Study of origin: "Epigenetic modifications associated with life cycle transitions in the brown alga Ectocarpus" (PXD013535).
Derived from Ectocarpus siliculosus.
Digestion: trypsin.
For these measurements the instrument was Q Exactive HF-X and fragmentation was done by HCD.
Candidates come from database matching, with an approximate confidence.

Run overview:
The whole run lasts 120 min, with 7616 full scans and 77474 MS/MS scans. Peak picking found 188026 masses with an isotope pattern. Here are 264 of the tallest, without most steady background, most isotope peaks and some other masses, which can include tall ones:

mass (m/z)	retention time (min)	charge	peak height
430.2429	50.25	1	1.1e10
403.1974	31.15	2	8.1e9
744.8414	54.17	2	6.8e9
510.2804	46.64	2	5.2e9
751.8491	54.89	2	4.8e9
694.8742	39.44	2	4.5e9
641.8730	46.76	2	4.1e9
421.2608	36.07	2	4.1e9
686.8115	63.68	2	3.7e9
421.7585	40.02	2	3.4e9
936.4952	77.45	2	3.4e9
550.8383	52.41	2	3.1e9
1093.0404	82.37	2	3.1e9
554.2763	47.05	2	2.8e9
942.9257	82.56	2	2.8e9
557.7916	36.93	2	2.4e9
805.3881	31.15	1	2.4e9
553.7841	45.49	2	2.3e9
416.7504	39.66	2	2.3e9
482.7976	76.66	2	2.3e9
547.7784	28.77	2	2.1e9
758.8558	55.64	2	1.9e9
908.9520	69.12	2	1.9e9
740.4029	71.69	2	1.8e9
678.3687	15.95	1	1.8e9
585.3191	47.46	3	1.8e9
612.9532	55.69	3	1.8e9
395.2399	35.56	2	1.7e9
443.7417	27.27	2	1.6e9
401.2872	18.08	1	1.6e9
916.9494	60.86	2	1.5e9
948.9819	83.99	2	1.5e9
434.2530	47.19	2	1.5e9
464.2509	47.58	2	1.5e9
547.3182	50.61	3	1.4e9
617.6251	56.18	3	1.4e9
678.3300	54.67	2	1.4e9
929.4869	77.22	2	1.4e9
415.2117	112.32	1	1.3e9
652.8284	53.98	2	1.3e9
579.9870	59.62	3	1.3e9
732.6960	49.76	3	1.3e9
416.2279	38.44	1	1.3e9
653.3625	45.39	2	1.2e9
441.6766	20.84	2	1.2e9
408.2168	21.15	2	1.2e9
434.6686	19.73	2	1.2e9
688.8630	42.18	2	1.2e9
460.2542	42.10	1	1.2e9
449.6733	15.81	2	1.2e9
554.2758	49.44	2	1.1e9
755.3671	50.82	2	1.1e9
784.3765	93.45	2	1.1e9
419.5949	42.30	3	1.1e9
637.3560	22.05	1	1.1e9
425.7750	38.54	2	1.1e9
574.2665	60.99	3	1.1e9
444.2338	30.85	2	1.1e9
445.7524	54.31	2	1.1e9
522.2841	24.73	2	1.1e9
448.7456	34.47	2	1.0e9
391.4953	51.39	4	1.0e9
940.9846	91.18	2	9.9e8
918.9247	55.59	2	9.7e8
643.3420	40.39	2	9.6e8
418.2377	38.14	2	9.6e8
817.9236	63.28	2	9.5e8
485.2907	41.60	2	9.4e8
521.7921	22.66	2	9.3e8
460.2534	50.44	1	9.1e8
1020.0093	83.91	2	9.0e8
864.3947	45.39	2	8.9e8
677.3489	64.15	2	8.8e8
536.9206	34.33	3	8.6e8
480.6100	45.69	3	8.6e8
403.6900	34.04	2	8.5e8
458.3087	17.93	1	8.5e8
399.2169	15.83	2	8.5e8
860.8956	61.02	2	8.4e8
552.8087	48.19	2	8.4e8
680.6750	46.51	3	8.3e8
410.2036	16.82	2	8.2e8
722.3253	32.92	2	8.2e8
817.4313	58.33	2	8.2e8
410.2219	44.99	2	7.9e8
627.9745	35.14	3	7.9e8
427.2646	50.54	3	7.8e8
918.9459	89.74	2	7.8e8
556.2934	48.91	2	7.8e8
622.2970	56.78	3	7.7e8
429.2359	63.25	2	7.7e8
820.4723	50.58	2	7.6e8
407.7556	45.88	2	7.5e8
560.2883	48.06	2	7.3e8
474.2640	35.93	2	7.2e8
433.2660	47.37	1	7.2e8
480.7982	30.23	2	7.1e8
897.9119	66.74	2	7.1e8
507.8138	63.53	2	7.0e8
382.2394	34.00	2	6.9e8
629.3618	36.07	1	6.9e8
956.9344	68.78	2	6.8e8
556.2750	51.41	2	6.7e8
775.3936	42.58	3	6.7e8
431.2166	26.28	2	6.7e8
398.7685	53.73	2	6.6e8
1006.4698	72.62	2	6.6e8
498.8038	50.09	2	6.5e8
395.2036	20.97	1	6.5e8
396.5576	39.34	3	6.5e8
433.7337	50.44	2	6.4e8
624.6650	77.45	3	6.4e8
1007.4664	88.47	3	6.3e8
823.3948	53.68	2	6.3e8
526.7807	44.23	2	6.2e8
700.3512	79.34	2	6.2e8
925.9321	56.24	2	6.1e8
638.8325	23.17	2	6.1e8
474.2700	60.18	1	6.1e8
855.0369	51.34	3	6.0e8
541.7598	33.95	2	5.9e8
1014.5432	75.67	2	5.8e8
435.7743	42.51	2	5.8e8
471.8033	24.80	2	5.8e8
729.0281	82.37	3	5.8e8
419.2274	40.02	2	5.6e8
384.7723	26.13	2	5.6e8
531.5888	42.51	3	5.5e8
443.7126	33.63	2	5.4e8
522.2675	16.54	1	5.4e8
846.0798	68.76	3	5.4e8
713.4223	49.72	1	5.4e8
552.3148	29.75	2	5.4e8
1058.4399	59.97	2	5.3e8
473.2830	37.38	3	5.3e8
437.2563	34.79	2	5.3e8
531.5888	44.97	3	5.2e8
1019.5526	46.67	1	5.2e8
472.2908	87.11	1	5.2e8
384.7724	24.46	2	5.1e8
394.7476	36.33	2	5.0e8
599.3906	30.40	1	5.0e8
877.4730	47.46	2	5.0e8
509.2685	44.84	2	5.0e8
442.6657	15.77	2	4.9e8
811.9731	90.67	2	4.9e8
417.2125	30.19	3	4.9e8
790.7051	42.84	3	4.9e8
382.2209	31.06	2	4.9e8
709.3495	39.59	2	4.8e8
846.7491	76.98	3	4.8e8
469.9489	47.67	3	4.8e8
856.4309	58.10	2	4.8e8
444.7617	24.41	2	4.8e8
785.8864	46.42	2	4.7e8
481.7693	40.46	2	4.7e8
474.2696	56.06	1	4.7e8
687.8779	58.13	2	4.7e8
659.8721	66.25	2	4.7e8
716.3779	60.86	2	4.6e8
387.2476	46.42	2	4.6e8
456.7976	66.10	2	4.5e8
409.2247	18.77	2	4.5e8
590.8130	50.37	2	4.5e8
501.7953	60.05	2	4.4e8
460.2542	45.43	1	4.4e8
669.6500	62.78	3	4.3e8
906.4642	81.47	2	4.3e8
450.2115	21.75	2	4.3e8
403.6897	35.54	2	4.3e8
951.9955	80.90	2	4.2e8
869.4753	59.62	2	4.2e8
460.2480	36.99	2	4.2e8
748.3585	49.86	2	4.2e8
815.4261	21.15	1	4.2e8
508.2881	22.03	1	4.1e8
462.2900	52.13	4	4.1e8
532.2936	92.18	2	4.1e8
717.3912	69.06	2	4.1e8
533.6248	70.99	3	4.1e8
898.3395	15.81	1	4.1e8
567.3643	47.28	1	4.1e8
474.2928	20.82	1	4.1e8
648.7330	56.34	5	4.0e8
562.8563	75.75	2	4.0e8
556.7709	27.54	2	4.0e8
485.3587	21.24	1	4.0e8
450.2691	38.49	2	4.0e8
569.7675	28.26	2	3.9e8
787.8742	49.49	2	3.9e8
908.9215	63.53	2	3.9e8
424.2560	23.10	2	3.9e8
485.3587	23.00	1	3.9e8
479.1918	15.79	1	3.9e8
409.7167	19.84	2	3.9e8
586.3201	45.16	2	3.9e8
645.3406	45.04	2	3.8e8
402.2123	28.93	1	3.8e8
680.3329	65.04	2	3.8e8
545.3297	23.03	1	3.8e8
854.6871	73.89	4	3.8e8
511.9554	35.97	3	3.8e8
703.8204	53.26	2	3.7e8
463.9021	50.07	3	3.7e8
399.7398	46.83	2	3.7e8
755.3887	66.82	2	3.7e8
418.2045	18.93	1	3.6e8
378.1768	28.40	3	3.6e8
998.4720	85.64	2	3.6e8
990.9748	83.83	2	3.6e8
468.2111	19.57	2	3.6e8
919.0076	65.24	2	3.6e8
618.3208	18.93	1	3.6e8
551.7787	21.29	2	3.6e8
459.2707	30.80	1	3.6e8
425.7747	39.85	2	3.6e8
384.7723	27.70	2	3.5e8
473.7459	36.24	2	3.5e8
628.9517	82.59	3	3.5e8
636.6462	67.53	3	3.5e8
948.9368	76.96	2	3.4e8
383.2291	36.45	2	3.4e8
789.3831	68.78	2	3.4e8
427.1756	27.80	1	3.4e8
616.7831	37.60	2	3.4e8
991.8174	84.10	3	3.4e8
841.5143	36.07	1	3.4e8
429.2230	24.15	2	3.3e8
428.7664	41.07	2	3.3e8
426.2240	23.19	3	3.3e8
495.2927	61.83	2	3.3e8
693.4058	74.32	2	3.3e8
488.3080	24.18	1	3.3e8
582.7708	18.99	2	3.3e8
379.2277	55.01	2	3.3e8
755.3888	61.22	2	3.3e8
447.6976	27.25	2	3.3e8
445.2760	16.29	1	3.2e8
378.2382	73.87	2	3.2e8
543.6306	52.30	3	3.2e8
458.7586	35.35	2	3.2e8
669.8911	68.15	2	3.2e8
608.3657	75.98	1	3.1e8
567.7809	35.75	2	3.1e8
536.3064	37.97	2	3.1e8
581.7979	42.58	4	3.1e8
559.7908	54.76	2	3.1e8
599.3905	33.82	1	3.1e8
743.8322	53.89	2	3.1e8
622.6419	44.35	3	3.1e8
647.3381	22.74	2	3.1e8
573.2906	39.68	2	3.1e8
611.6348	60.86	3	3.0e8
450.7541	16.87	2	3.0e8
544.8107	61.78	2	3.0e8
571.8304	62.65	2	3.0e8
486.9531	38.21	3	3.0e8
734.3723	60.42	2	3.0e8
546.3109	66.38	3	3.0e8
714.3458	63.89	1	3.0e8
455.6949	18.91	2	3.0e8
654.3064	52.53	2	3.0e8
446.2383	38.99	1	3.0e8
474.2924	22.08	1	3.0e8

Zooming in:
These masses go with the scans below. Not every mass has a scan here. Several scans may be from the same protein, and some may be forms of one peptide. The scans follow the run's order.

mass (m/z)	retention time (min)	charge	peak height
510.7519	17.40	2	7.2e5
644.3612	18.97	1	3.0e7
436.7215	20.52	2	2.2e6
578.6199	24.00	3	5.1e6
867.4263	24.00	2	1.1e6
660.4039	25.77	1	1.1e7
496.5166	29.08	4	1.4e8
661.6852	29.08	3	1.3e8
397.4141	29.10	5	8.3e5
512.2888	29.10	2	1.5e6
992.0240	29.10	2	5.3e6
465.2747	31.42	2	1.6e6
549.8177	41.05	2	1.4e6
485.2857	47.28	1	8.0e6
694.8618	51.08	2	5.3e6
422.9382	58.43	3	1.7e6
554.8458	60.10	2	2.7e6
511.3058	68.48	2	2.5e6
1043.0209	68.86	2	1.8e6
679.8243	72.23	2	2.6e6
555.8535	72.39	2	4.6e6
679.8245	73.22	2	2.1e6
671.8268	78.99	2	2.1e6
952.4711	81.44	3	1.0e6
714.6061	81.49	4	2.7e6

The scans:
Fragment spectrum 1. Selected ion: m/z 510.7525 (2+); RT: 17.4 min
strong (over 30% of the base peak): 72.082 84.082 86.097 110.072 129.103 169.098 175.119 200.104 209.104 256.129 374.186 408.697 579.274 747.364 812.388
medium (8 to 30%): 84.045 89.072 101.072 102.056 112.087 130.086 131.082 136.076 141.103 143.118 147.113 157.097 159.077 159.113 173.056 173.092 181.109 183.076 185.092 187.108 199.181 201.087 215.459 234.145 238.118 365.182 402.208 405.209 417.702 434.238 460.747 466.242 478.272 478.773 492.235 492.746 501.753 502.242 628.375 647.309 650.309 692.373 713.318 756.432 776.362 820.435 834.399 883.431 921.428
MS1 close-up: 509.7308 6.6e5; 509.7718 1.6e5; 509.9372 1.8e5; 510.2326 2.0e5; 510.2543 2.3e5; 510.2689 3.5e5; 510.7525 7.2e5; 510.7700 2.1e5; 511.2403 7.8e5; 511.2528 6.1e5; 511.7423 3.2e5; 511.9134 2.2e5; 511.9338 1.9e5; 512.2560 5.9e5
Top hit: VSSPASSGGGSK, probability 0.99
From: Uncharacterized protein (Esi_0048_0112, D7G2R1)
Matched peaks: y1 at 147.11 | y2 at 234.15 | y5 at 405.21 | y7 at 579.27 | y8 at 650.31 | y9 at 747.36 | y9^2+ at 374.19 | y10 at 834.40 | y10^2+ at 417.70 | y11 at 921.43 | b2 at 187.11 | y1-H2O at 129.10 | y1-NH3 at 130.09 | y9-H2O^2+ at 365.18 | y10-H2O^2+ at 408.70 | b2-H2O at 169.10 | b3-H2O at 256.13 | a2 at 159.11 | precursor-NH3^2+ at 502.24 | imm. V at 72.08 | imm. K-NH3 at 84.08

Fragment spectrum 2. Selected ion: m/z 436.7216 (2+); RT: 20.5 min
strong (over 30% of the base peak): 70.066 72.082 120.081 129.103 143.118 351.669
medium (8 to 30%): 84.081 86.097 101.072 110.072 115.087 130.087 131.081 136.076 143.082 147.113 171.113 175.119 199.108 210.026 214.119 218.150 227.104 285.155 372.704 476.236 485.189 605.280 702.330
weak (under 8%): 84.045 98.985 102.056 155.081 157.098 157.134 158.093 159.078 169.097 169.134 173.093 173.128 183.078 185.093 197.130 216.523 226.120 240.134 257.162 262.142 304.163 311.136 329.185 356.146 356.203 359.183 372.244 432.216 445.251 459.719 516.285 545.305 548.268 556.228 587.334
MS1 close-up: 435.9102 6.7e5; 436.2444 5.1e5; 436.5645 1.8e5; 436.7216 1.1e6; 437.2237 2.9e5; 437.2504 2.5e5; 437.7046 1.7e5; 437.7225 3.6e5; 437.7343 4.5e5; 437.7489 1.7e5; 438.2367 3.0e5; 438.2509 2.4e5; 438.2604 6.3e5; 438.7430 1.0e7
Top hit: AVPEEEAK, probability 0.99
From: Arp2/3 complex 34 kDa subunit (ARP7, D7FR30)
Matched peaks: y1 at 147.11 | y2 at 218.15 | y4 at 476.24 | y5 at 605.28 | y6 at 702.33 | y6^2+ at 351.67 | b2 at 171.11 | y1-H2O at 129.10 | y1-NH3 at 130.09 | y3-H2O at 329.19 | a2 at 143.12 | internal VP-CO at 169.13 | internal VP at 197.13 | internal PE-CO at 199.11 | internal PE at 227.10 | internal PEE at 356.15 | internal PEEE at 485.19 | internal PEEEA at 556.23 | imm. P at 70.07 | imm. V at 72.08 | imm. E-H2O at 84.05 | imm. K-NH3 at 84.08 | imm. E at 102.06

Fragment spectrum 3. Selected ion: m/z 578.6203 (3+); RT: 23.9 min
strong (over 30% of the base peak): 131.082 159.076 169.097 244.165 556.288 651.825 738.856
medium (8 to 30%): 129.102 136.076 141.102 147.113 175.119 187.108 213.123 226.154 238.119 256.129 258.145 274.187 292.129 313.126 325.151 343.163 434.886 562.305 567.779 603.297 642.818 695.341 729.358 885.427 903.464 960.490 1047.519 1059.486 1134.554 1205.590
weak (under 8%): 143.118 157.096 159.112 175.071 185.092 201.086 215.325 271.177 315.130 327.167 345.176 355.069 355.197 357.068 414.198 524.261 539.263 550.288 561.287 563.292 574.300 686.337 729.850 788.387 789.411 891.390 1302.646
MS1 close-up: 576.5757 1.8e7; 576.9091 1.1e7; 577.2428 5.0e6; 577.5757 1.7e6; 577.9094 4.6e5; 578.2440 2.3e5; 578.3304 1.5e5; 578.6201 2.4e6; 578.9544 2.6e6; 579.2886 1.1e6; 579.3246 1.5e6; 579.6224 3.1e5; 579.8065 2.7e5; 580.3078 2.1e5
Top hit: SAVSSPASSGGGSKW(+15.99)QPK, probability 0.75; alternatively something else, probability 0.25
From: Uncharacterized protein (Esi_0048_0112, D7G2R1), if the peptide is right
Matched peaks: y1 at 147.11 | y2 at 244.17 | y4 at 574.30 | y8 at 903.46 | y9 at 960.49 | y10 at 1047.52 | y10^2+ at 524.26 | y11 at 1134.55 | y11^2+ at 567.78 | y12 at 1205.59 | y12^2+ at 603.30 | y13 at 1302.65 | y13^2+ at 651.83 | y14^2+ at 695.34 | y15^2+ at 738.86 | y16^2+ at 788.39 | b2 at 159.08 | b3 at 258.15 | b4 at 345.18 | y1-H2O at 129.10 | y2-H2O at 226.15 | y3-NH3 at 355.20 | y4-H2O at 556.29 | y13-H2O^2+ at 642.82 | y14-H2O^2+ at 686.34 | y15-H2O^2+ at 729.85 | b4-H2O at 327.17 | b5-H2O at 414.20 | a2 at 131.08 | internal PA-CO at 141.10 | internal SP-CO at 157.10 | internal VS-CO at 159.11 | internal PA at 169.10 | internal SS at 175.07 | internal SP at 185.09 | internal VS at 187.11 | internal SPA-H2O at 238.12 | internal SPA at 256.13 | internal SSPA at 343.16

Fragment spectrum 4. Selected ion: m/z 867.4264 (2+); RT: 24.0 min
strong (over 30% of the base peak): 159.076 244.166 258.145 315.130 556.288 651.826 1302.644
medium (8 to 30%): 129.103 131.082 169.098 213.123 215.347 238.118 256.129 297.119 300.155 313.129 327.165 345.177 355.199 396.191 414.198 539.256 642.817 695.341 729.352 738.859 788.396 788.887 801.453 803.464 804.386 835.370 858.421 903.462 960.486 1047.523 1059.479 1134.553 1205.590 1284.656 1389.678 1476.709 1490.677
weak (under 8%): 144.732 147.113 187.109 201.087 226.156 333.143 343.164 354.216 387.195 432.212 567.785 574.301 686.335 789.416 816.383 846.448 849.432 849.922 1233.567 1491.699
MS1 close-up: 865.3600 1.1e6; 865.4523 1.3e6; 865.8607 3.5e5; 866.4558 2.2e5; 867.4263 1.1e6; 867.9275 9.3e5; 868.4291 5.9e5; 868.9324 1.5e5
Top hit: SAVSSPASSGGGSKW(+15.99)QPK, probability 0.75; alternatively something else, probability 0.25
From: Uncharacterized protein (Esi_0048_0112, D7G2R1), if the peptide is right
Matched peaks: y1 at 147.11 | y2 at 244.17 | y4 at 574.30 | y7 at 846.45 | y8 at 903.46 | y9 at 960.49 | y10 at 1047.52 | y11 at 1134.55 | y11^2+ at 567.79 | y12 at 1205.59 | y13 at 1302.64 | y13^2+ at 651.83 | y14 at 1389.68 | y14^2+ at 695.34 | y15 at 1476.71 | y15^2+ at 738.86 | y16^2+ at 788.40 | b2 at 159.08 | b3 at 258.15 | b4 at 345.18 | b5 at 432.21 | b16 at 1490.68 | y1-H2O at 129.10 | y2-H2O at 226.16 | y3-H2O at 354.22 | y3-NH3 at 355.20 | y4-H2O at 556.29 | y13-H2O^2+ at 642.82 | y14-H2O^2+ at 686.34 | b4-H2O at 327.17 | b5-H2O at 414.20 | a2 at 131.08 | precursor-H2O^2+ at 858.42 | internal PA at 169.10 | internal VS at 187.11 | internal SPA-H2O at 238.12 | internal SPA at 256.13 | internal SSPA at 343.16

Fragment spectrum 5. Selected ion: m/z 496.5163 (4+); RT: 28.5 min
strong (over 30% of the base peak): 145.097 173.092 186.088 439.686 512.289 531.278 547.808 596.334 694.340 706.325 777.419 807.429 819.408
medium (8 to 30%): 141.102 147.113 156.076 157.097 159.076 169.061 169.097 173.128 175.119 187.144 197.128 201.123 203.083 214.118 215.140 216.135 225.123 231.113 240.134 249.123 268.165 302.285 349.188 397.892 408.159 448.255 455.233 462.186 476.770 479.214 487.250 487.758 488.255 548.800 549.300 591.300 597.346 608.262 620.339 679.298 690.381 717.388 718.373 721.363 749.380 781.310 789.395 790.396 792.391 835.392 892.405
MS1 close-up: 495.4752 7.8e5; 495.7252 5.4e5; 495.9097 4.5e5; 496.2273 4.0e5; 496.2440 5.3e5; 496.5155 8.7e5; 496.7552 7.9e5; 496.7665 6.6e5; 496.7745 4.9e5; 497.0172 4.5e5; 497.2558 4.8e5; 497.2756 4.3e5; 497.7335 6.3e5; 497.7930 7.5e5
Top hit: ASSKPSYAPAAASPRPPTAR, probability 0.90
From: Uncharacterized protein (Esi_0048_0112, D7G2R1)
Matched peaks: y1 at 175.12 | y9^2+ at 476.77 | y10^2+ at 512.29 | y11^2+ at 547.81 | y12^2+ at 596.33 | y12^3+ at 397.89 | b2 at 159.08 | b8 at 792.39 | y4-NH3^2+ at 214.12 | internal APA at 240.13

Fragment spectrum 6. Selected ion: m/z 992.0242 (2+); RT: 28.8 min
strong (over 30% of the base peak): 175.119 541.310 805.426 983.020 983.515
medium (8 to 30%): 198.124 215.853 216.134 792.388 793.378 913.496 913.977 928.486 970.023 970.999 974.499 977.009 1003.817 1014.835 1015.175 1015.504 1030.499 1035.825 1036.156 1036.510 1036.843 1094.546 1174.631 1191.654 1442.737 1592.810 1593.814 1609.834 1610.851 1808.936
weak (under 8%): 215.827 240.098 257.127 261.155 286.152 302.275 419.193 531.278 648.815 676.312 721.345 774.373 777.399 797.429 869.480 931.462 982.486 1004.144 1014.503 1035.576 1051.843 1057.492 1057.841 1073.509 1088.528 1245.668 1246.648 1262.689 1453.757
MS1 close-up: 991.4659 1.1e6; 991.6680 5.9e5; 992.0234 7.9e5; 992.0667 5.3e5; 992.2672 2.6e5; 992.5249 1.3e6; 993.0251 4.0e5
Top hit: ASSKPSYAPAAASPRPPTAR, probability 0.90
From: Uncharacterized protein (Esi_0048_0112, D7G2R1)
Matched peaks: y1 at 175.12 | y5 at 541.31 | y12 at 1191.65 | y13 at 1262.69 | y16 at 1609.83 | y16^2+ at 805.43 | y17^2+ at 869.48 | b7 at 721.35 | b8 at 792.39 | b15 at 1442.74 | b19 at 1808.94 | y12-NH3 at 1174.63 | y13-NH3 at 1245.67 | y16-NH3 at 1592.81 | b8-H2O at 774.37 | b11-NH3 at 1014.50 | precursor-H2O^2+ at 983.02 | precursor-NH3^2+ at 983.52 | internal SK-H2O at 198.12 | internal SK at 216.13 | internal PSYA at 419.19 | y16-NH3 isotope at 1593.81 | y16 isotope at 1610.85

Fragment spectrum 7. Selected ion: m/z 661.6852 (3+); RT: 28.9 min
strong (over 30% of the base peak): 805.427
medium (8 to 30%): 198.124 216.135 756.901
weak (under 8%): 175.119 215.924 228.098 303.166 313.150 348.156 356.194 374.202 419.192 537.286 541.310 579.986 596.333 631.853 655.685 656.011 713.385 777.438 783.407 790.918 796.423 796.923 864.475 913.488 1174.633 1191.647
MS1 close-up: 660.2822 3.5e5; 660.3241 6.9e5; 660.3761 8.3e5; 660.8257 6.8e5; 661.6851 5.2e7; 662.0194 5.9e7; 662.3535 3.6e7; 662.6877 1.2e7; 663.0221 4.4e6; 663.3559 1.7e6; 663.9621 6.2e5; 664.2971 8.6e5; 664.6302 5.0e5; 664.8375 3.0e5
Same neutral mass as scan 6, in a different charge state and at about the same time. Shared peaks include scan 6's y1, y5 and y16^2+.
Top hit: ASSKPSYAPAAASPRPPTAR, probability 0.90
From: Uncharacterized protein (Esi_0048_0112, D7G2R1)
Matched peaks: y1 at 175.12 | y5 at 541.31 | y12^2+ at 596.33 | y13^2+ at 631.85 | y14^2+ at 713.39 | y15^2+ at 756.90 | y16^2+ at 805.43 | y17^3+ at 579.99 | b4 at 374.20 | y7-NH3 at 777.44 | y8-NH3 at 864.48 | y12-NH3 at 1174.63 | y16-H2O^2+ at 796.42 | b3-H2O at 228.10 | b4-H2O at 356.19 | precursor-H2O^3+ at 655.69 | precursor-NH3^3+ at 656.01 | internal SK-H2O at 198.12 | internal SK at 216.14 | internal SSK at 303.17 | internal PSY at 348.16 | internal PSYA at 419.19 | y16-H2O^2+ isotope at 796.92

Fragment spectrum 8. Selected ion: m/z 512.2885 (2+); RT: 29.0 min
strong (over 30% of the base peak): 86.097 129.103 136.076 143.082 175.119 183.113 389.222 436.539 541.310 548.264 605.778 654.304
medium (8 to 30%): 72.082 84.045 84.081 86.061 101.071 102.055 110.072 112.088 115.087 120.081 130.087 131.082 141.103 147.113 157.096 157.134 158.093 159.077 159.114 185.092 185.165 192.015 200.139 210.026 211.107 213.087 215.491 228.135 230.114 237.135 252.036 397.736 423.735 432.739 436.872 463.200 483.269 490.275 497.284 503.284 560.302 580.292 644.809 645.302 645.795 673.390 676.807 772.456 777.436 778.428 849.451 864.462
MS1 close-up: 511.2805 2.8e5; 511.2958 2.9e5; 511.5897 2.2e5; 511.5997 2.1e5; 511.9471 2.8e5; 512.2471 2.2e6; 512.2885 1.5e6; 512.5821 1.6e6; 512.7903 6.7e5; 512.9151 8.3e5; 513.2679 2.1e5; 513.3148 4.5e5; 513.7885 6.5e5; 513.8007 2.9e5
Against scan 6, this peptide measures about 959.47 Da lighter. The two peak together, so the shorter may have broken off the longer in the ion source. Shared peaks include scan 6's y1 and y5. Moved by the same mass: that scan's b15 to 483.27 (b5 here), b19 to 849.45 (b9 here).
Top hit: AASPRPPTAR, probability 0.98
From: Uncharacterized protein (Esi_0048_0112, D7G2R1)
Matched peaks: y1 at 175.12 | y5 at 541.31 | y7^2+ at 397.74 | b2 at 143.08 | b3 at 230.11 | b5 at 483.27 | b8 at 778.43 | b9 at 849.45 | y1-NH3 at 158.09 | y7-NH3 at 777.44 | y7-NH3^2+ at 389.22 | y8-NH3 at 864.46 | y8-NH3^2+ at 432.74 | a2 at 115.09 | precursor-H2O^2+ at 503.28 | imm. R-NH3 at 112.09

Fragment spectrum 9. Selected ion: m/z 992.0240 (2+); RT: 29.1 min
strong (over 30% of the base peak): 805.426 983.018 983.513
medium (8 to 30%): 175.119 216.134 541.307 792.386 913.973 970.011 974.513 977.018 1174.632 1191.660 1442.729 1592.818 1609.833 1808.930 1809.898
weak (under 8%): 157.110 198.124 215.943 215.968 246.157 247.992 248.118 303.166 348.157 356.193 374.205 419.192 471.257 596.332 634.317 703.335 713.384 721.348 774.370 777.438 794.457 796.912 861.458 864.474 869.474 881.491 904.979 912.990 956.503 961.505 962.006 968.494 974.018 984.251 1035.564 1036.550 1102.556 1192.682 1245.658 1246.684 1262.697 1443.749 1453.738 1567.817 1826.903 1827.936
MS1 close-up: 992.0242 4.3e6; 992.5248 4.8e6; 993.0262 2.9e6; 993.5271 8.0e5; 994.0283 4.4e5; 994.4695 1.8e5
The same neutral mass as scan 7, at another charge and at about the same time. The peaks in common include that scan's b4, y1, y5, y12^2+, y14^2+ and y16^2+.
Top hit: ASSKPSYAPAAASPRPPTAR, probability 0.99
From: Uncharacterized protein (Esi_0048_0112, D7G2R1)
Matched peaks: y1 at 175.12 | y2 at 246.16 | y5 at 541.31 | y7 at 794.46 | y8 at 881.49 | y12 at 1191.66 | y12^2+ at 596.33 | y13 at 1262.70 | y14^2+ at 713.38 | y16 at 1609.83 | y16^2+ at 805.43 | y17^2+ at 869.47 | y18^2+ at 912.99 | y19^2+ at 956.50 | b4 at 374.21 | b5 at 471.26 | b7 at 721.35 | b8 at 792.39 | b12 at 1102.56 | b15 at 1442.73 | b19 at 1808.93 | b19^2+ at 904.98 | y1-H2O at 157.11 | y7-NH3 at 777.44 | y8-NH3 at 864.47 | y12-NH3 at 1174.63 | y13-NH3 at 1245.66 | y16-NH3 at 1592.82 | y16-NH3^2+ at 796.91 | b4-H2O at 356.19 | b7-H2O at 703.34 | b8-H2O at 774.37 | precursor-H2O^2+ at 983.02 | precursor-NH3^2+ at 983.51 | internal SK-H2O at 198.12 | internal SK at 216.13 | internal SSK at 303.17 | internal PSY at 348.16 | internal PSYA at 419.19

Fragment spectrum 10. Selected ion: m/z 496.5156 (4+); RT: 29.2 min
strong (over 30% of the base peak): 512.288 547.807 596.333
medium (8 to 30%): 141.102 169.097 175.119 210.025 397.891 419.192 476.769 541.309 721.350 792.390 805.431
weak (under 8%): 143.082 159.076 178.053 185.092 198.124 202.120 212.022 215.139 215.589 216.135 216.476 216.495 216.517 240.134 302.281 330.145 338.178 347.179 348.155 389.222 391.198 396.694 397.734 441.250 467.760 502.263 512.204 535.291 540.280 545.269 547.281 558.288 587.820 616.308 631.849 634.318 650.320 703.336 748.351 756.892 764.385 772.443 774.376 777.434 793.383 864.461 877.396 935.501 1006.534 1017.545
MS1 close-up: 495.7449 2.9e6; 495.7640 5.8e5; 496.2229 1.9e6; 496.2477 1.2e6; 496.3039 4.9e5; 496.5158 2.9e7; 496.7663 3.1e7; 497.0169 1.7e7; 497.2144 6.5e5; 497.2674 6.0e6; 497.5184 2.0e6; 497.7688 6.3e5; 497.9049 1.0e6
Same neutral mass as scan 9, at another charge and at about the same time. Recurring here: scan 9's b7, b8, y1, y5, y12^2+ and y16^2+.
Top hit: ASSKPSYAPAAASPRPPTAR, probability 0.99
From: Uncharacterized protein (Esi_0048_0112, D7G2R1)
Matched peaks: y1 at 175.12 | y5 at 541.31 | y7^2+ at 397.73 | y8^2+ at 441.25 | y9^2+ at 476.77 | y10^2+ at 512.29 | y11^2+ at 547.81 | y12^2+ at 596.33 | y12^3+ at 397.89 | y13^2+ at 631.85 | y15^2+ at 756.89 | y16^2+ at 805.43 | b2 at 159.08 | b6 at 558.29 | b7 at 721.35 | b8 at 792.39 | b8^2+ at 396.69 | y7-NH3 at 777.43 | y7-NH3^2+ at 389.22 | y8-NH3 at 864.46 | y9-NH3 at 935.50 | y9-H2O^2+ at 467.76 | y10-NH3 at 1006.53 | y12-NH3^2+ at 587.82 | b6-H2O at 540.28 | b7-H2O at 703.34 | b8-H2O at 774.38 | internal AP-CO at 141.10 | internal AA at 143.08 | internal AP at 169.10 | internal PS at 185.09 | internal SK-H2O at 198.12 | internal SK at 216.14 | internal APA at 240.13 | internal PSY-H2O at 330.15 | internal PSY at 348.16 | internal PSYA at 419.19

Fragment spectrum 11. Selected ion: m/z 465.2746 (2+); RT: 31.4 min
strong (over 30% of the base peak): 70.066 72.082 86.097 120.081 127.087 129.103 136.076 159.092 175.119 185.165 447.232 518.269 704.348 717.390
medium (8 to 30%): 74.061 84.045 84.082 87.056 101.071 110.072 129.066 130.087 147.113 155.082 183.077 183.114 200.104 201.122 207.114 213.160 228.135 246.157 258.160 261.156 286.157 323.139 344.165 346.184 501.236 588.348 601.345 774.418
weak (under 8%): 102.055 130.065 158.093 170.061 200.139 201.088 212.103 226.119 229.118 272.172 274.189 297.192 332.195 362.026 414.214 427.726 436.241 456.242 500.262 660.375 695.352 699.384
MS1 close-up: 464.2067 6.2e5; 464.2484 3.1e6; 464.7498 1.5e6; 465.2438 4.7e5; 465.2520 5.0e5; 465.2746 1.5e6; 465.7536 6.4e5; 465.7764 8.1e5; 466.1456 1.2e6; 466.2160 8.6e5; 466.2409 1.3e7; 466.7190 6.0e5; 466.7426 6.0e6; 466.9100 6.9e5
Top hit: LVENTVVR, probability 0.99
From: Uncharacterized protein (Esi_0000_0222, D8LB37)
Matched peaks: y1 at 175.12 | y2 at 274.19 | y5 at 588.35 | y6 at 717.39 | b2 at 213.16 | b4 at 456.24 | y1-NH3 at 158.09 | y6-H2O at 699.38 | a2 at 185.17 | imm. V at 72.08 | imm. T at 74.06 | imm. E-H2O at 84.05 | imm. L/I at 86.10 | imm. N at 87.06 | imm. E at 102.06
Looks chimeric with: GAVWATGNR (2+), giving b2 at 129.07 | b3 at 228.14 | y3 at 346.18 | b4 at 414.21 | y4 at 447.23 | y5 at 518.27 | y6 at 704.35

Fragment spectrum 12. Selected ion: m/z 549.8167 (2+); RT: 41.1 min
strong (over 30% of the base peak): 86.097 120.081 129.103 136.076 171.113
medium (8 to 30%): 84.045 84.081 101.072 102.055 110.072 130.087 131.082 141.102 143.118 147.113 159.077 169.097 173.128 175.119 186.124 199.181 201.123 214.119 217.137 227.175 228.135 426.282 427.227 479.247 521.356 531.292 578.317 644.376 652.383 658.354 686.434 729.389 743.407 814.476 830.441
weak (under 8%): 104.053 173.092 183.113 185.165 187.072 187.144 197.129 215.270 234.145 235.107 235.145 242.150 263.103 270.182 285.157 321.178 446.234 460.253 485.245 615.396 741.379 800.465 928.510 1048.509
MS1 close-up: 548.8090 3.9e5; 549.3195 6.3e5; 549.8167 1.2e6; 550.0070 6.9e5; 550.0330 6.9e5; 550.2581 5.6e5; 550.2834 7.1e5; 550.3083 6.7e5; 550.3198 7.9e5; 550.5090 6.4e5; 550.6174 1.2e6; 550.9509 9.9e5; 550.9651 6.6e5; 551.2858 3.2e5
Top hit: AVGAGVLAPTSR, probability 0.95
From: Caffeoyl-CoA O-Methyltransferase (N-terminal region) Caffeoyl-CoA O-Methyltransferase (C-terminal r) (Esi_0009_0008, D8LTK4)
Matched peaks: y1 at 175.12 | y4 at 460.25 | y5 at 531.29 | y6 at 644.38 | y8 at 800.47 | b2 at 171.11 | b3 at 228.14 | a2 at 143.12 | internal GVL at 270.18 | internal VGAG at 285.16 | imm. L/I at 86.10

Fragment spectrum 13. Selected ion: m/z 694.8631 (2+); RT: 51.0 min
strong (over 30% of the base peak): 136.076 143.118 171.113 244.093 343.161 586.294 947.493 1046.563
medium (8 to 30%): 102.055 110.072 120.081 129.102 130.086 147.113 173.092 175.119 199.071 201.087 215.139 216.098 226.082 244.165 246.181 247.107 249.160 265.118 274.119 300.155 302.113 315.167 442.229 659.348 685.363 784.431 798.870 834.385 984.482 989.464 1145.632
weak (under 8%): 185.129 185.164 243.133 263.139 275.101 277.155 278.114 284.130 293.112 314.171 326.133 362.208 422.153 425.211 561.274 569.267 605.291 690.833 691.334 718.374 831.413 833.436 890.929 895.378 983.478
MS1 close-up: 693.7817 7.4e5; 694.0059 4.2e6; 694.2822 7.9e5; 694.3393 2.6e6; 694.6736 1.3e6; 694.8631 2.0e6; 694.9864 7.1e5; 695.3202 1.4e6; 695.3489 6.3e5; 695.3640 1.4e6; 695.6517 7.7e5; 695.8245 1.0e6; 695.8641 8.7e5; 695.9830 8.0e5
Top hit: NEVVYVVPQADR, probability 0.99
From: Arp2/3 complex 34 kDa subunit (ARP7, D7FR30)
Matched peaks: y1 at 175.12 | y5 at 586.29 | y6 at 685.36 | y7 at 784.43 | y8 at 947.49 | y9 at 1046.56 | y10 at 1145.63 | b2 at 244.09 | b3 at 343.16 | b4 at 442.23 | b5 at 605.29 | y5-NH3 at 569.27 | b2-H2O at 226.08 | b3-NH3 at 326.13 | a2 at 216.10 | a3 at 315.17 | internal VY at 263.14 | internal VVY at 362.21 | imm. E at 102.06 | imm. Y at 136.08

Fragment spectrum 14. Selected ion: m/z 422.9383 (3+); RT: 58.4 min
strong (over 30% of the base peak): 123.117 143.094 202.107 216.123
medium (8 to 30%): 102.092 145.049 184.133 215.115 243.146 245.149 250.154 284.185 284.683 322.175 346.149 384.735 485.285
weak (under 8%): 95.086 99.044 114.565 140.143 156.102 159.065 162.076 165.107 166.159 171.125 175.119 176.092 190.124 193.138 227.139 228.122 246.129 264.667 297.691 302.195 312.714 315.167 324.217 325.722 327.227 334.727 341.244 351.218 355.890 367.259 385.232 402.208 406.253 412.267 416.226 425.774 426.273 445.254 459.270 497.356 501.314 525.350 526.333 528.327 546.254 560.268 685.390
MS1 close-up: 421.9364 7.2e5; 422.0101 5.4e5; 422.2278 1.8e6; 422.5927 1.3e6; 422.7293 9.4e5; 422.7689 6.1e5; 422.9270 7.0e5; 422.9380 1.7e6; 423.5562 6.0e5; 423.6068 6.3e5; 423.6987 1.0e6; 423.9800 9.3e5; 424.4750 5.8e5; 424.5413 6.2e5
Top hit: RVVGLLQVLNR, probability 0.30; alternatively something else, probability 0.70
From: Arp2/3 complex 34 kDa subunit (ARP7, D7FR30), if the peptide is right
Matched peaks: y1 at 175.12 | y4 at 501.31 | b4 at 412.27 | b5 at 525.35 | a5 at 497.36

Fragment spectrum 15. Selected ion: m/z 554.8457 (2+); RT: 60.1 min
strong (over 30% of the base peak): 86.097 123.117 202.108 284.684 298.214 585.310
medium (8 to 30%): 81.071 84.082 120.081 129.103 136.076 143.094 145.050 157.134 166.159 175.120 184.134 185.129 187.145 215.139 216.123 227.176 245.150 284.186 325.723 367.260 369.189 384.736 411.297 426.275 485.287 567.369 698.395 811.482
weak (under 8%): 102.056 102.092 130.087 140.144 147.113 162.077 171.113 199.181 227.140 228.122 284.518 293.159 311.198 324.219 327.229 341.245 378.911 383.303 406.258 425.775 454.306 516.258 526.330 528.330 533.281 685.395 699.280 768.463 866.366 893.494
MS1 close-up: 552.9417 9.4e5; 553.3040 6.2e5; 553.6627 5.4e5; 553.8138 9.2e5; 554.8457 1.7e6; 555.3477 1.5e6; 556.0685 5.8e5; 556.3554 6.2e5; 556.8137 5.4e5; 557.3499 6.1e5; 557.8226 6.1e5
Top hit: LALLIPQGQR, probability 0.99
From: Uncharacterized protein (Esi_0000_0222, D8LB37)
Matched peaks: y1 at 175.12 | y5 at 585.31 | y5^2+ at 293.16 | y6 at 698.40 | y7 at 811.48 | b2 at 185.13 | b3 at 298.21 | b4 at 411.30 | a2 at 157.13 | a4 at 383.30 | imm. L/I at 86.10

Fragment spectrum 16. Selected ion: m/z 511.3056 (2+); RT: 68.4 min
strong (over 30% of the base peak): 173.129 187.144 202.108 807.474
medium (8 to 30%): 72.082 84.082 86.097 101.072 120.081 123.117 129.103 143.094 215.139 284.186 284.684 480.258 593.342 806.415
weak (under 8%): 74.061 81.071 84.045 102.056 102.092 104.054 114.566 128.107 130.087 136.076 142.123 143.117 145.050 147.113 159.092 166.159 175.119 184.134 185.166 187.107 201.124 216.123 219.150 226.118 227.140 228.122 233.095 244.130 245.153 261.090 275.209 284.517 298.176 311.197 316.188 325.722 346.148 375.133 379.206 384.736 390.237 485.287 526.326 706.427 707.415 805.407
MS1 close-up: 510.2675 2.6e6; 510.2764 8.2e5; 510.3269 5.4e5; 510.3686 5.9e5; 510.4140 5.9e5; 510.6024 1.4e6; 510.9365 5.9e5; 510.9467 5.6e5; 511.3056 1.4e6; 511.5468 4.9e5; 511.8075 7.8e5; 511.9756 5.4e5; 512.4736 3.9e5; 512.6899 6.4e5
Top hit: TITLLTGFR, probability 0.99
From: Arp2/3 complex 34 kDa subunit (ARP7, D7FR30)
Matched peaks: y1 at 175.12 | y3 at 379.21 | y4 at 480.26 | y5 at 593.34 | y6 at 706.43 | y7 at 807.47 | b2 at 215.14 | b3 at 316.19 | b3-H2O at 298.18 | a1 at 74.06 | a2 at 187.14 | imm. L/I at 86.10 | imm. F at 120.08

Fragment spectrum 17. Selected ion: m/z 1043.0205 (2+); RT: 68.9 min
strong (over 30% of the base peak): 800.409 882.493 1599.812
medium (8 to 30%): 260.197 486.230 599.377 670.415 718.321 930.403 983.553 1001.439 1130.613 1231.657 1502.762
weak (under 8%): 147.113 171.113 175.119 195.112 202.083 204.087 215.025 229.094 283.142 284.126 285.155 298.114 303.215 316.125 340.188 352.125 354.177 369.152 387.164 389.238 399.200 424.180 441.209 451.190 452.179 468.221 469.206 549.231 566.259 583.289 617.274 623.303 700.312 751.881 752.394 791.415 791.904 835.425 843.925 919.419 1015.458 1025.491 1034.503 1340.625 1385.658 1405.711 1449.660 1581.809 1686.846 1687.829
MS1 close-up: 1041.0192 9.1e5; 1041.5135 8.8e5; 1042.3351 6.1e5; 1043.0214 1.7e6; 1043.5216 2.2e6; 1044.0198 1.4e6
Top hit: VANNSPPC(+71.04)TFTPDAPLELK, probability 0.90
From: Arp2/3 complex 34 kDa subunit (ARP7, D7FR30)
Matched peaks: y1 at 147.11 | y2 at 260.20 | y3 at 389.24 | y5 at 599.38 | y6 at 670.42 | y8 at 882.49 | y10 at 1130.61 | y11 at 1231.66 | y12 at 1405.71 | y13 at 1502.76 | y13^2+ at 751.88 | y14 at 1599.81 | y14^2+ at 800.41 | y15 at 1686.85 | y15^2+ at 843.93 | b2 at 171.11 | b3 at 285.16 | b4 at 399.20 | b5 at 486.23 | b6 at 583.29 | y14-H2O at 1581.81 | y14-NH3^2+ at 791.90 | b5-H2O at 468.22 | b5-NH3 at 469.21 | b6-NH3 at 566.26 | precursor-NH3^2+ at 1034.50 | internal PP at 195.11 | internal NS at 202.08 | internal NN at 229.09 | internal PDA at 284.13 | internal NNS-H2O at 298.11 | internal NNS at 316.13 | internal PLE at 340.19 | internal ANNS at 387.16 | internal PPC(+71.04)TF at 617.27 | internal PDAPLE at 623.30 | internal PPC(+71.04)TFT at 718.32

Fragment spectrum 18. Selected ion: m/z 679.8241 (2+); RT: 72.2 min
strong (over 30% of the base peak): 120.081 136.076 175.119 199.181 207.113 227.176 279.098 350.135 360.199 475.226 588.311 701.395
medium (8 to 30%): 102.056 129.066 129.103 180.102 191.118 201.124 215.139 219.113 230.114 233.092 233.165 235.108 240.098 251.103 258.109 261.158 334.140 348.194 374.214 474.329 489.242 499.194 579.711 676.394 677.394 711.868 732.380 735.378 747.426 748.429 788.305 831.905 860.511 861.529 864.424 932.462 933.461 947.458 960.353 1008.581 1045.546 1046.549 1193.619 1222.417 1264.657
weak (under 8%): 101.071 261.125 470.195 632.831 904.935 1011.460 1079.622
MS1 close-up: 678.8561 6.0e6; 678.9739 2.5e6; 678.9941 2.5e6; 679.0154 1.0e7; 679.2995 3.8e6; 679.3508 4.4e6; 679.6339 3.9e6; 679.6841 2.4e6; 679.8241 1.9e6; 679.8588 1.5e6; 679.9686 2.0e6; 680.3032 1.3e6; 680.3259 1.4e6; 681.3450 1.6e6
Top hit: SFLM(+15.99)EFVDAQR, probability 0.99
From: Arp2/3 complex 34 kDa subunit (ARP7, D7FR30)
Matched peaks: y1 at 175.12 | y3 at 374.21 | y4 at 489.24 | y5 at 588.31 | y6 at 735.38 | y7 at 864.42 | y8 at 1011.46 | b2 at 235.11 | b3 at 348.19 | y8-CH4SO at 947.46 | a2 at 207.11 | imm. Q at 101.07 | imm. E at 102.06 | imm. F at 120.08

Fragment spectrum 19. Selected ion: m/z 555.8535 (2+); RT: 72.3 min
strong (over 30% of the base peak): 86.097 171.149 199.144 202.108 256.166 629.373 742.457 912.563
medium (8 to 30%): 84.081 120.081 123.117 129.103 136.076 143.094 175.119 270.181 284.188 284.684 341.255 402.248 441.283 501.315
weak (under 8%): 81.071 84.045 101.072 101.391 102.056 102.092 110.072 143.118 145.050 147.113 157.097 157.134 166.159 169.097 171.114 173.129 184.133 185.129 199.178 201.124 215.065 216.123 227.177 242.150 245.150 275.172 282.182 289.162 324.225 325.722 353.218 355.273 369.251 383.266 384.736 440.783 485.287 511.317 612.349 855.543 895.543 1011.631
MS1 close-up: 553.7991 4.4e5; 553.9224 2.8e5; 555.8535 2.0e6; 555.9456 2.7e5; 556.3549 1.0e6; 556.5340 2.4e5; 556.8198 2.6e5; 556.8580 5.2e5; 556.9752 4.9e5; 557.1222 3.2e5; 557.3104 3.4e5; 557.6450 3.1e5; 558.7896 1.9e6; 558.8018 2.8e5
Top hit: VVGLLQVLNR, probability 0.99
From: Arp2/3 complex 34 kDa subunit (ARP7, D7FR30)
Matched peaks: y1 at 175.12 | y2 at 289.16 | y3 at 402.25 | y4 at 501.32 | y5 at 629.37 | y6 at 742.46 | y7 at 855.54 | y8 at 912.56 | y9 at 1011.63 | b2 at 199.14 | b3 at 256.17 | b4 at 369.25 | y5-NH3 at 612.35 | y8-NH3 at 895.54 | a2 at 171.15 | a4 at 341.26 | internal VG-CO at 129.10 | internal GL-CO at 143.12 | internal VG at 157.10 | internal GL at 171.11 | internal LL at 227.18 | internal LQ at 242.15 | internal VGL at 270.18 | internal VGLL at 383.27 | imm. Q-NH3 at 84.05 | imm. L/I at 86.10 | imm. Q at 101.07

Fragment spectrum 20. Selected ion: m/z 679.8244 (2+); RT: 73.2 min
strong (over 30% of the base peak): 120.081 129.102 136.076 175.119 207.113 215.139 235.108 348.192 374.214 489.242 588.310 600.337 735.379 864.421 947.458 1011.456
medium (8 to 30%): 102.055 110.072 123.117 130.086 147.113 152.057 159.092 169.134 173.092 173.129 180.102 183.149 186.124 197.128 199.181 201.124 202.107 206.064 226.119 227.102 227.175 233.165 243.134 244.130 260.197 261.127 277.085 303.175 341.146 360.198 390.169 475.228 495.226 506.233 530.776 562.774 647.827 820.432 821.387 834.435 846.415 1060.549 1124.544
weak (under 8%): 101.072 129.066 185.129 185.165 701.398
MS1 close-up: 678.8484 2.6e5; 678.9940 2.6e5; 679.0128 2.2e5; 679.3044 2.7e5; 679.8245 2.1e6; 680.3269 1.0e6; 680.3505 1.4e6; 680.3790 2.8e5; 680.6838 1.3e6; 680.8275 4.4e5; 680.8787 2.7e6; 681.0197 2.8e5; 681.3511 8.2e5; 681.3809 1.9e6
Same precursor as scan 18. Shared peaks include that scan's b3, y1, y3, y4, y5, y6, y7 and y8.
Top hit: SFLM(+15.99)EFVDAQR, probability 0.99
From: Arp2/3 complex 34 kDa subunit (ARP7, D7FR30)
Matched peaks: y1 at 175.12 | y2 at 303.18 | y3 at 374.21 | y4 at 489.24 | y5 at 588.31 | y6 at 735.38 | y7 at 864.42 | y8 at 1011.46 | y8^2+ at 506.23 | y9 at 1124.54 | y9^2+ at 562.77 | b2 at 235.11 | b3 at 348.19 | b4 at 495.23 | y7-H2O at 846.42 | y8-CH4SO at 947.46 | y9-CH4SO at 1060.55 | y9-CH4SO^2+ at 530.78 | a2 at 207.11 | precursor-CH4SO^2+ at 647.83 | internal LM(+15.99) at 261.13 | internal M(+15.99)E at 277.09 | internal LM(+15.99)E at 390.17 | imm. Q at 101.07 | imm. E at 102.06 | imm. F at 120.08

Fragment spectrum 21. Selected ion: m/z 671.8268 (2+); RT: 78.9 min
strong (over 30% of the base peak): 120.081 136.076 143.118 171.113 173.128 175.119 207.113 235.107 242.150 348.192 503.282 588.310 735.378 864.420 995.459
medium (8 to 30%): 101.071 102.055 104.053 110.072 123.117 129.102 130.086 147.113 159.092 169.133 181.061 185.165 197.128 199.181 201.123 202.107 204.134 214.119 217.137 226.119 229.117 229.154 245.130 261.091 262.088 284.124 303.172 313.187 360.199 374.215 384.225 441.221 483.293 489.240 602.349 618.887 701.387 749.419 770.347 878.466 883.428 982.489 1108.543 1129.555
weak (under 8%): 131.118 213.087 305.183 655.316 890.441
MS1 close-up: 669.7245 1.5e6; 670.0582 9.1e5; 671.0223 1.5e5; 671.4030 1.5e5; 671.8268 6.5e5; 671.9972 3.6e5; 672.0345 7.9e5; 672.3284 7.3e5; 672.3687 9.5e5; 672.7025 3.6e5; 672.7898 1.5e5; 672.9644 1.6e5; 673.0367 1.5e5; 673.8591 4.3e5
Relative to scan 18, the neutral mass is about 15.99 Da lighter. Recurring here: that scan's b2, b3, y1, y3, y4, y5, y6 and y7. Shifted by that mass: that scan's y8 to 995.46.
Top hit: SFLMEFVDAQR, probability 0.99
From: Arp2/3 complex 34 kDa subunit (ARP7, D7FR30)
Matched peaks: y1 at 175.12 | y3 at 374.22 | y4 at 489.24 | y5 at 588.31 | y6 at 735.38 | y7 at 864.42 | y8 at 995.46 | y9 at 1108.54 | b2 at 235.11 | b3 at 348.19 | a2 at 207.11 | internal LM-CO at 217.14 | internal LM at 245.13 | internal ME at 261.09 | imm. Q at 101.07 | imm. E at 102.06 | imm. M at 104.05 | imm. F at 120.08
Looks chimeric with: NM(+15.99)GGLPDALFVIDVDHER (3+), giving y3 at 441.22 | y5 at 655.32 | y6 at 770.35 | y7 at 883.43 | y8 at 982.49

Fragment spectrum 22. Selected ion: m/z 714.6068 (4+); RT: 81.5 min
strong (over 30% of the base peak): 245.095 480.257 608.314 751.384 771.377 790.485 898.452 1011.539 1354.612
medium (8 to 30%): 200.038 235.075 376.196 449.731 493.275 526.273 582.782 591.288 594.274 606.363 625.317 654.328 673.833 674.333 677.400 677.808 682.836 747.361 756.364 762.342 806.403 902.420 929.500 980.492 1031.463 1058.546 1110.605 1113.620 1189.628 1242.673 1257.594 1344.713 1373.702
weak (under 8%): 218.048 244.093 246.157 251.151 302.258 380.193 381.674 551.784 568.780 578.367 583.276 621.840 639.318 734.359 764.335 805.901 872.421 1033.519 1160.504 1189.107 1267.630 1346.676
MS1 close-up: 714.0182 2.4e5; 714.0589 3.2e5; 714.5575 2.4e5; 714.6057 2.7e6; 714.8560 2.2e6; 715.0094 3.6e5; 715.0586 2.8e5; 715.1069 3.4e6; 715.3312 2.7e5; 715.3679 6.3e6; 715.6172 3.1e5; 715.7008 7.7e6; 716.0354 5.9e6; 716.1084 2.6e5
Top hit: SM(+15.99)PM(+15.99)PPSHTPVGFLSFVIFPQHVDR, probability 0.90
From: Arp2/3 complex 34 kDa subunit (ARP7, D7FR30)
Matched peaks: y4 at 526.27 | y5 at 654.33 | y6 at 751.38 | y6^2+ at 376.20 | y7 at 898.45 | y7^2+ at 449.73 | y8 at 1011.54 | y9 at 1110.61 | y11 at 1344.71 | y16^2+ at 929.50 | b2 at 235.08 | b14^2+ at 756.36 | y6-NH3 at 734.36 | b14-H2O^2+ at 747.36
Looks chimeric with: ALLELHLPPEEMYQSFAR (3+), giving y2 at 246.16 | y4 at 480.26 | y5 at 608.31 | b6 at 677.40 | y6 at 771.38 | b7 at 790.49 | y7 at 902.42 | y8 at 1031.46 | y9 at 1160.50 | b11 at 1242.67 | y11 at 1354.61

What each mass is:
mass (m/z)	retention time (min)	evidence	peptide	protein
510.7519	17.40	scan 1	VSSPASSGGGSK	Uncharacterized protein (D7G2R1)
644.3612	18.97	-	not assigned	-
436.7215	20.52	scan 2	AVPEEEAK	ARP7
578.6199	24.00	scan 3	SAVSSPASSGGGSKW(+15.99)QPK (uncertain)	Uncharacterized protein (D7G2R1), if the peptide is right
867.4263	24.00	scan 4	SAVSSPASSGGGSKW(+15.99)QPK (uncertain)	Uncharacterized protein (D7G2R1), if the peptide is right
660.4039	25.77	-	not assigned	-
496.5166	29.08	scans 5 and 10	ASSKPSYAPAAASPRPPTAR	Uncharacterized protein (D7G2R1)
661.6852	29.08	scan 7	ASSKPSYAPAAASPRPPTAR	Uncharacterized protein (D7G2R1)
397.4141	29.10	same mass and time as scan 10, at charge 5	ASSKPSYAPAAASPRPPTAR	Uncharacterized protein (D7G2R1)
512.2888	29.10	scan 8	AASPRPPTAR	Uncharacterized protein (D7G2R1)
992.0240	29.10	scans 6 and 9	ASSKPSYAPAAASPRPPTAR	Uncharacterized protein (D7G2R1)
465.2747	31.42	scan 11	LVENTVVR	Uncharacterized protein (D8LB37)
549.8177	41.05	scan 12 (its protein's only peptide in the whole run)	AVGAGVLAPTSR	Caffeoyl-CoA O-Methyltransferase (N-terminal region) Caffeoyl-CoA O-Methyltransferase (C-terminal r) (D8LTK4) (rests on one peptide)
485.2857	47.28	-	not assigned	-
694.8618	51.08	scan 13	NEVVYVVPQADR	ARP7
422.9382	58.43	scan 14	RVVGLLQVLNR (only a guess)	ARP7, if the peptide is right
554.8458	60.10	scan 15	LALLIPQGQR	Uncharacterized protein (D8LB37)
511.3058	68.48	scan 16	TITLLTGFR	ARP7
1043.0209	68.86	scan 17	VANNSPPC(+71.04)TFTPDAPLELK	ARP7
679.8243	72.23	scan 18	SFLM(+15.99)EFVDAQR	ARP7
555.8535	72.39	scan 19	VVGLLQVLNR	ARP7
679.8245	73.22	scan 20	SFLM(+15.99)EFVDAQR	ARP7
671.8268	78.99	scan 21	SFLMEFVDAQR	ARP7
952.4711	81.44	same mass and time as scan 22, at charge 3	SM(+15.99)PM(+15.99)PPSHTPVGFLSFVIFPQHVDR	ARP7
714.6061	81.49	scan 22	SM(+15.99)PM(+15.99)PPSHTPVGFLSFVIFPQHVDR	ARP7

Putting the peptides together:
- Scans 1, 5, 6, 7, 8, 9 and 10: 3 peptides of Uncharacterized protein (Esi_0048_0112, D7G2R1). These scans cover residues 85-96 and 108-127 of its 209 residues. Scans 3 and 4 may belong here too.
- Scans 2, 13, 16, 17, 18, 19, 20, 21 and 22: 7 peptides of Arp2/3 complex 34 kDa subunit (ARP7, D7FR30). These scans cover residues 30-41, 61-115, 121-129 and 151-168 of its 181 residues. Scan 14 may belong here too.
- Scans 11 and 15: 2 peptides of Uncharacterized protein (Esi_0000_0222, D8LB37). These scans cover residues 93-102 and 251-258 of its 276 residues.